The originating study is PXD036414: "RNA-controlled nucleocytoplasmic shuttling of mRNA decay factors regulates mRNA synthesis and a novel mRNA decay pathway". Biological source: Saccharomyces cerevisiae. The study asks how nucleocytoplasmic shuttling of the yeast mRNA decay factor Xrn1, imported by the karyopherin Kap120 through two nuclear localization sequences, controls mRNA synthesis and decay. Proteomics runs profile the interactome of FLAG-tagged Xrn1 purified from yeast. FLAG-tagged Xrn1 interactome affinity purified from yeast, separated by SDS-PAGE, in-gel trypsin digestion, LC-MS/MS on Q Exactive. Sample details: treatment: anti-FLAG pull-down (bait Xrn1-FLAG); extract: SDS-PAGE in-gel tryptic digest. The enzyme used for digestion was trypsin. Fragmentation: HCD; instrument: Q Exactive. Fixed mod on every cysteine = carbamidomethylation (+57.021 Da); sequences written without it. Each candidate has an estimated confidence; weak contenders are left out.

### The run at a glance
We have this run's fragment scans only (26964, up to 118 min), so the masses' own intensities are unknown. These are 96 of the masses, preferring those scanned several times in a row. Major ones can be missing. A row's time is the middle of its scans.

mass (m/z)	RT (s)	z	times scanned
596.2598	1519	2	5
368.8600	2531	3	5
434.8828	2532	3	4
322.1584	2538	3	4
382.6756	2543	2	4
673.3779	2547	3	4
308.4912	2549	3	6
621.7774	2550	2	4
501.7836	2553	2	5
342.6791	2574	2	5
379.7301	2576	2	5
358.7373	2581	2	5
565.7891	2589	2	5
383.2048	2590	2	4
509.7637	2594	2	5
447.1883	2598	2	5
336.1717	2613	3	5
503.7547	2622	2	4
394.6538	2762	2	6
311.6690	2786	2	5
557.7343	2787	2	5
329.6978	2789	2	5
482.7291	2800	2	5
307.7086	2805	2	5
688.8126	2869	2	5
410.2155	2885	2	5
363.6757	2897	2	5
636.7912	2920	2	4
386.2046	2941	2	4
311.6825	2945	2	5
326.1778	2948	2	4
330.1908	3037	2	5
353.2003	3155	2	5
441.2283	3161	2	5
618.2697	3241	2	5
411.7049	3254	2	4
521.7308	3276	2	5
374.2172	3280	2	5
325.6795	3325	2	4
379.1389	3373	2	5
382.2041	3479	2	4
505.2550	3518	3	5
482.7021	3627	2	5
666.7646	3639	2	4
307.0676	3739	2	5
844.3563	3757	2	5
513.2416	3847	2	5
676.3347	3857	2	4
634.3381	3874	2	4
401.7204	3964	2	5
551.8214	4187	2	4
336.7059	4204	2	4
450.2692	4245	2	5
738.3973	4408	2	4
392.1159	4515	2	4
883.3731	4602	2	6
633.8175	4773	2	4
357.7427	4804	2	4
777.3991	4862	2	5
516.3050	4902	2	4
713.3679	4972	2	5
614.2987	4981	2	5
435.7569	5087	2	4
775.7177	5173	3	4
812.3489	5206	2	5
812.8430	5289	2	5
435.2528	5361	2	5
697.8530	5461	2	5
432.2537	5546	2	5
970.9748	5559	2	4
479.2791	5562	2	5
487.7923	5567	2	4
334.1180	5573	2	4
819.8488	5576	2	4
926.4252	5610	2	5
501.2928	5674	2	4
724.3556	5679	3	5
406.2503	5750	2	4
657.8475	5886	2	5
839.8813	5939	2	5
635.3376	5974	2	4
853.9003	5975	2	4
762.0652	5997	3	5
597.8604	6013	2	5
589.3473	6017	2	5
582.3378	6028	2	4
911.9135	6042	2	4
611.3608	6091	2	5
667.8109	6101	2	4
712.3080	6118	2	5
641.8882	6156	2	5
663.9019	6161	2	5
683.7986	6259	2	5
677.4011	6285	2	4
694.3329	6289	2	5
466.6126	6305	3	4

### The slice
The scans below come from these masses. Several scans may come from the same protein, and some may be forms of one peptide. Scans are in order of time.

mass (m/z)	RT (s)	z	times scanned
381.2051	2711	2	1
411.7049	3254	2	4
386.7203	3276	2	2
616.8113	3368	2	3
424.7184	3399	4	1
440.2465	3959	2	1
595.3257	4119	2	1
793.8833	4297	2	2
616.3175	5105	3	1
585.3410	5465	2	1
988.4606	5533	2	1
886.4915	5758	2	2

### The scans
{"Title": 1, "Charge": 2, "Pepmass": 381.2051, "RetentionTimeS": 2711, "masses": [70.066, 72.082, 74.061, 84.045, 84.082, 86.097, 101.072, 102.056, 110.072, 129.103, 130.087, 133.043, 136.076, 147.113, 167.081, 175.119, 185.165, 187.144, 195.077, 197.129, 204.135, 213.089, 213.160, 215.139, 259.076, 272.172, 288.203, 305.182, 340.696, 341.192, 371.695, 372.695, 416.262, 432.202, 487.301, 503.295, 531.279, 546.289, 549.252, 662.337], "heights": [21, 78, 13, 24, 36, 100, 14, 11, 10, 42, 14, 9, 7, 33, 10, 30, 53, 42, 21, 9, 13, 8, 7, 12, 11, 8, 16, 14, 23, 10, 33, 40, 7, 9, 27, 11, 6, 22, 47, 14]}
Interpreted peaks: y(1) +K 147.11 | y(2) +G 204.14 | y(3) +T 305.18 | y(5) +DE 549.25 | y(6) +I 662.34 | b(2) +VI 213.16 | y(1)-H2O 129.10 | y(1)-NH3 130.09 | a(2) 185.17 | prec-NH3²⁺ 372.70 | imm(V) 72.08 | imm(T) 74.06 | imm(E-H2O) 84.05 | imm(K-NH3) 84.08 | imm(L/I) 86.10 | imm(E) 102.06
Peptide: VIDETGK
Confidence: 99%
Next best: -

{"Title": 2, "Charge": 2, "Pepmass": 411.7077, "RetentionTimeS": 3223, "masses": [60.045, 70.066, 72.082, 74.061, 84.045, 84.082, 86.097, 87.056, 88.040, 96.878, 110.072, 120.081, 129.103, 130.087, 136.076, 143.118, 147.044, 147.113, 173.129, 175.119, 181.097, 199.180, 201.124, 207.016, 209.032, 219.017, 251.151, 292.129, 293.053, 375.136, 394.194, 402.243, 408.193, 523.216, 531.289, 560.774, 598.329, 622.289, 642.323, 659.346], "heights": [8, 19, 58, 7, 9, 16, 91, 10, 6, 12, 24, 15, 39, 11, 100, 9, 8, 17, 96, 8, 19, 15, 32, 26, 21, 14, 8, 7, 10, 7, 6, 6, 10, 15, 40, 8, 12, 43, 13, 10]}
Interpreted peaks: y(1) +K 147.11 | y(3) +CT 408.19 | y(4) +D 523.22 | y(5) +V 622.29 | b(2) +SL 201.12 | y(1)-H2O 129.10 | y(1)-NH3 130.09 | a(1) 60.05 | a(2) 173.13 | internal VDC 375.14 | imm(V) 72.08 | imm(T) 74.06 | imm(K-NH3) 84.08 | imm(L/I) 86.10 | imm(D) 88.04
Peptide: SLVDCTK
Confidence: 95%
Next best: -

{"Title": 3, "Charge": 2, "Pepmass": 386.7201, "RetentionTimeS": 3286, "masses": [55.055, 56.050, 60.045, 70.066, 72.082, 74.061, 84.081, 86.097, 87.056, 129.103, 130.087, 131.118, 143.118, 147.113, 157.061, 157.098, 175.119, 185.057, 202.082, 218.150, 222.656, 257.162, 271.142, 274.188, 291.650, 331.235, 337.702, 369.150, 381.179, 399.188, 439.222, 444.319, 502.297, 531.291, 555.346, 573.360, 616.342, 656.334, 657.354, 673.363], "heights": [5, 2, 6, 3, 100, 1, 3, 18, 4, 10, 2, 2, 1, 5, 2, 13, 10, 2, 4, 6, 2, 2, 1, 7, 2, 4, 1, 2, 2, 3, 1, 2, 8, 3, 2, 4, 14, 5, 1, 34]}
Interpreted peaks: y(1) +R 175.12 | y(2) +V 274.19 | y(4) +DI 502.30 | y(5) +N 616.34 | y(6) +G 673.36 | b(2) +VG 157.10 | b(3) +N 271.14 | y(2)-NH3 257.16 | y(6)-NH3 656.33 | a(2) 129.10 | imm(V) 72.08 | imm(L/I) 86.10 | imm(N) 87.06
Peptide: VGNDIVR
Confidence: 80%
Next best: VGNDLVR (15%)
Leucine and isoleucine cannot be told apart here.

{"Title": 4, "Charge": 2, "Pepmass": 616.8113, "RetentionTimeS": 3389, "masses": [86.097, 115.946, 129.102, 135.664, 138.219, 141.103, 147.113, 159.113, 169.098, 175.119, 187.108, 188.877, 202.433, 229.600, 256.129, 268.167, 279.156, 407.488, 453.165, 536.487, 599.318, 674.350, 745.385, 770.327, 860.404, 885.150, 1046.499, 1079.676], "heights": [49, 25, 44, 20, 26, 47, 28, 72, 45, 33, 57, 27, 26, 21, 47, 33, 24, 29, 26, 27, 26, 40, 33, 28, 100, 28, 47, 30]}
Interpreted peaks: y(1) +K 147.11 | y(6) 674.35 | y(7) +A 745.39 | y(8) +D 860.40 | y(10) +SV 1046.50 | b(2) +VS 187.11 | y(1)-H2O 129.10 | b(2)-H2O 169.10 | b(3)-H2O 256.13 | a(2) 159.11 | imm(L/I) 86.10
Peptide: VSSVDANGNEIK
Confidence: 90%
Next best: -

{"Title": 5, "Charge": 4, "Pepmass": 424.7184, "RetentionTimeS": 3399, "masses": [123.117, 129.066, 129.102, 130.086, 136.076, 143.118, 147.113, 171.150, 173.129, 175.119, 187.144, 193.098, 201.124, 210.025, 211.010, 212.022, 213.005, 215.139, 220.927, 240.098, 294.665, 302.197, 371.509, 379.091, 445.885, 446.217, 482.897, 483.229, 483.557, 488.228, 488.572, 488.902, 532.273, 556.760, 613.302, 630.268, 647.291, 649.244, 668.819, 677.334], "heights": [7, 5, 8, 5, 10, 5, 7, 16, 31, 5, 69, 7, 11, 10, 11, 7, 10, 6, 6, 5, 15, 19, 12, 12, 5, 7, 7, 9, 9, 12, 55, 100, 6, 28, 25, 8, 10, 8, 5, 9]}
Interpreted peaks: y(1) +R 175.12 | y(4)²⁺ +ERQ 294.67 | y(7)²⁺ +EEE 488.23 | y(8)²⁺ +H 556.76 | y(8)³⁺ 371.51 | y(9)²⁺ +I 613.30 | y(10)²⁺ +Q 677.33 | y(12)³⁺ +IQ 532.27 | b(2) +TI 215.14 | y(10)-NH3²⁺ 668.82 | a(2) 187.14
Peptide: TIQQIHEEEERQR
Confidence: 99%
Next best: -

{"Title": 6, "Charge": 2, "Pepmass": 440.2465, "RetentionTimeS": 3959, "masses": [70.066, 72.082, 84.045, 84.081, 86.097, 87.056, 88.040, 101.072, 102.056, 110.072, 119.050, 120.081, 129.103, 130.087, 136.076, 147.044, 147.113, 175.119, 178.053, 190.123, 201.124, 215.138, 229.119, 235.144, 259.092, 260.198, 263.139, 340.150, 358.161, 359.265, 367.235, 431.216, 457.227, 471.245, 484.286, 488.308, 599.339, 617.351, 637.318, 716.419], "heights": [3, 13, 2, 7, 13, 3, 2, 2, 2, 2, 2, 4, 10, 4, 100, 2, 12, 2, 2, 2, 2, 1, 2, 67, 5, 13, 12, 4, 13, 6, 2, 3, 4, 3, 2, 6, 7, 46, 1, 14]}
Interpreted peaks: y(1) +K 147.11 | y(2) +I 260.20 | y(3) +V 359.27 | y(4) +E 488.31 | y(5) +E 617.35 | y(6) +V 716.42 | b(2) +YV 263.14 | y(1)-H2O 129.10 | y(1)-NH3 130.09 | y(5)-H2O 599.34 | a(2) 235.14 | internal VE-CO 201.12 | internal VE 229.12 | internal EE 259.09 | internal VEE-H2O 340.15 | internal VEE 358.16 | internal VEEV 457.23 | internal EEVI 471.25 | imm(V) 72.08 | imm(E-H2O) 84.05 | imm(K-NH3) 84.08 | imm(L/I) 86.10 | imm(E) 102.06 | imm(Y) 136.08
Peptide: YVEEVIK
Confidence: 99%
Next best: -

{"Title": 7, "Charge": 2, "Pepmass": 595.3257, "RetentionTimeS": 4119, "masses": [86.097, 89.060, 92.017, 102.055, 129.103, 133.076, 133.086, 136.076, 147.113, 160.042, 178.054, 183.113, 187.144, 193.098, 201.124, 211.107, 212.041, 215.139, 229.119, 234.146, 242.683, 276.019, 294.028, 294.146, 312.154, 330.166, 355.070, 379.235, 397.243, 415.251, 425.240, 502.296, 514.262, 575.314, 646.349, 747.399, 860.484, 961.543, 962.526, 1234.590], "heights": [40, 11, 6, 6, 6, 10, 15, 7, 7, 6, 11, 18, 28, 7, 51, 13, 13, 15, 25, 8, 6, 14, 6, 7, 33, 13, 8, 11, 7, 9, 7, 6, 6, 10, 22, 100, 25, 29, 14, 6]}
Interpreted peaks: y(1) +K 147.11 | y(2) +S 234.15 | y(5) +NNL 575.31 | y(6) +A 646.35 | y(7) +T 747.40 | y(8) +I 860.48 | y(9) +T 961.54 | b(2) +EV 229.12 | b(3) +T 330.17 | y(1)-H2O 129.10 | b(2)-H2O 211.11 | b(3)-H2O 312.15 | b(4)-H2O 425.24 | a(1) 102.06 | a(2) 201.12 | internal TI-CO 187.14 | internal TI 215.14 | imm(L/I) 86.10
Peptide: EVTITANNLSK
Confidence: 99%
Next best: -

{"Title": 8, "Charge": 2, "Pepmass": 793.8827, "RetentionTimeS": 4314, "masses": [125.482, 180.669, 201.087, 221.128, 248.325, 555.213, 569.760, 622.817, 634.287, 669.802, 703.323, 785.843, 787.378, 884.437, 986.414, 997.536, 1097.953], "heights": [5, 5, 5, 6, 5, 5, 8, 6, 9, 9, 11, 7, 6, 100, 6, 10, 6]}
Interpreted peaks: y(7) 787.38 | y(8) +P 884.44 | y(9) +I 997.54 | b(2) +AE 201.09 | b(7) 703.32
Peptide: AESTSNIPPLDGEEK
Confidence: 90%
Next best: -

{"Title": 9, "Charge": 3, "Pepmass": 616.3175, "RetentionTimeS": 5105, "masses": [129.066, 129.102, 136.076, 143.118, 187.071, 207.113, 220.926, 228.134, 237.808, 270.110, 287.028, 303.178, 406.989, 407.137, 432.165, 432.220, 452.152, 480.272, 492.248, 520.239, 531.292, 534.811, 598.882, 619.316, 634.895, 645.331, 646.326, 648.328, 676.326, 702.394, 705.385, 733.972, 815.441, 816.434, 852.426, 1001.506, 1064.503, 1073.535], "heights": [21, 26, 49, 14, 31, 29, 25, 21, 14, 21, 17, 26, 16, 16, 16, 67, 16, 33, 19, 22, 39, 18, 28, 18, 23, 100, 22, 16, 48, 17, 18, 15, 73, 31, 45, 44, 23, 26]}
Interpreted peaks: y(2) +QR 303.18 | y(3) +E 432.22 | y(4) +V 531.29 | y(5) +N 645.33 | y(7) +GL 815.44 | y(9) +GE 1001.51 | b(5) 520.24 | b(6) +V 619.32 | b(7) +G 676.33 | y(9)-H2O²⁺ 492.25 | y(14)-NH3²⁺ 705.39 | a(2) 207.11 | internal AG 129.07 | internal AD 187.07 | internal LN 228.13 | imm(Y) 136.08
Peptide: YADAVVGVAGEGLNVEQR
Confidence: 99%
Next best: -

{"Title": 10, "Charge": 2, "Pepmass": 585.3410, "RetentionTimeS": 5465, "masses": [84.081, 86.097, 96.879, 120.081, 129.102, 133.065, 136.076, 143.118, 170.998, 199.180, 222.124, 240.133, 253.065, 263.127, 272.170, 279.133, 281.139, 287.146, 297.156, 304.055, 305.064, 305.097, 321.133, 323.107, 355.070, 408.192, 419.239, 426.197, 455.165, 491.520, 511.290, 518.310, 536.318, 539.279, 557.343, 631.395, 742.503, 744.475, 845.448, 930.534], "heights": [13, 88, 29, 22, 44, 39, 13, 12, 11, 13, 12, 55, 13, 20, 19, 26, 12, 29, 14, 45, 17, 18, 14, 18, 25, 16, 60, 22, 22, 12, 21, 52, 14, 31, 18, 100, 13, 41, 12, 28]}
Interpreted peaks: y(2) +PR 272.17 | y(3) +F 419.24 | y(4) +V 518.31 | y(5) +L 631.40 | y(6) +I 744.48 | y(8) +GE 930.53 | b(2) +(pyro)-QK 240.13 | b(3) +G 297.16 | b(4) +E 426.20 | b(5) +I 539.28 | b(2)-H2O 222.12 | a(5) 511.29 | imm(K-NH3) 84.08 | imm(L/I) 86.10 | imm(F) 120.08
Peptide: (pyro)-QKGEILVFPR
Confidence: 99%
Next best: -

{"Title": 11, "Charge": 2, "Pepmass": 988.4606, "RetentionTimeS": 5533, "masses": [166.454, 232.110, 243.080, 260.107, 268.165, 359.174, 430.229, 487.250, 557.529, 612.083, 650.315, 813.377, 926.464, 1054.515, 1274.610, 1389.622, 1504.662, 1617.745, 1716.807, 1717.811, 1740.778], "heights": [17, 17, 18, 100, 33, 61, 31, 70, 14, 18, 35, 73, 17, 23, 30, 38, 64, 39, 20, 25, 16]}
Interpreted peaks: y(4) 430.23 | y(5) +G 487.25 | y(6) +Y 650.32 | y(7) +Y 813.38 | y(8) +I 926.46 | y(9) +Q 1054.52 | y(11) +GY 1274.61 | y(12) +D 1389.62 | y(13) +D 1504.66 | y(14) +L 1617.75 | y(15) +V 1716.81 | b(2) +VC 260.11 | b(3) +V 359.17 | a(2) 232.11 | y(15) 13C 1717.81
Peptide: VCVLDDGYQIYYGPADK
Confidence: 99%
Next best: -

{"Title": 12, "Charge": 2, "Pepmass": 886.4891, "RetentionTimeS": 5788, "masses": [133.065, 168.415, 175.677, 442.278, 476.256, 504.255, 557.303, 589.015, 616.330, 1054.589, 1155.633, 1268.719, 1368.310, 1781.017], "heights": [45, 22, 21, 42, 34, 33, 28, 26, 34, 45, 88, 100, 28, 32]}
Interpreted peaks: y(4) 442.28 | y(5) +D 557.30 | y(10) 1054.59 | y(11) +T 1155.63 | y(12) +I 1268.72 | b(5) 504.26 | a(5) 476.26
Peptide: VTM(ox)GVITGDILVDGIPR
Confidence: 90%
Next best: -

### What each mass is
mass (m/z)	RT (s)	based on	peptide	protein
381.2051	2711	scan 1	VIDETGK	SPT5
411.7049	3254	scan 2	SLVDCTK	CCR4
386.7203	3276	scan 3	VGNDIVR (I or L uncertain)	PDR5 (or a close relative)
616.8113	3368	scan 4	VSSVDANGNEIK	SPT5
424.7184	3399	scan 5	TIQQIHEEEERQR	TIF4631
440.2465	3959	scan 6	YVEEVIK	PDR5 (or a close relative)
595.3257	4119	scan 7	EVTITANNLSK	SPT5
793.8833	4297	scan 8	AESTSNIPPLDGEEK	SPT5
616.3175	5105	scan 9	YADAVVGVAGEGLNVEQR	PDR5
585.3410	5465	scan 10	(pyro)-QKGEILVFPR	PDR5
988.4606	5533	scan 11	VCVLDDGYQIYYGPADK	PDR5
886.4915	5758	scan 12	VTM(ox)GVITGDILVDGIPR	PDR5 (or a close relative)

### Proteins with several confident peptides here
- Scans 1, 4, 7 and 8: 4 peptides of Transcription elongation factor SPT5 (SPT5, P27692). These scans cover residues 55-69, 622-632, 669-675 and 695-706 of its 1063 residues.
- Scans 3, 6, 9, 10, 11 and 12: 6 peptides of Pleiotropic ABC efflux transporter of multiple drugs (PDR5, P33302). These scans cover residues 301-307, 380-396, 801-810, 922-938, 985-991 and 998-1015 of its 1511 residues. 3 of the peptides could also come from a close relative.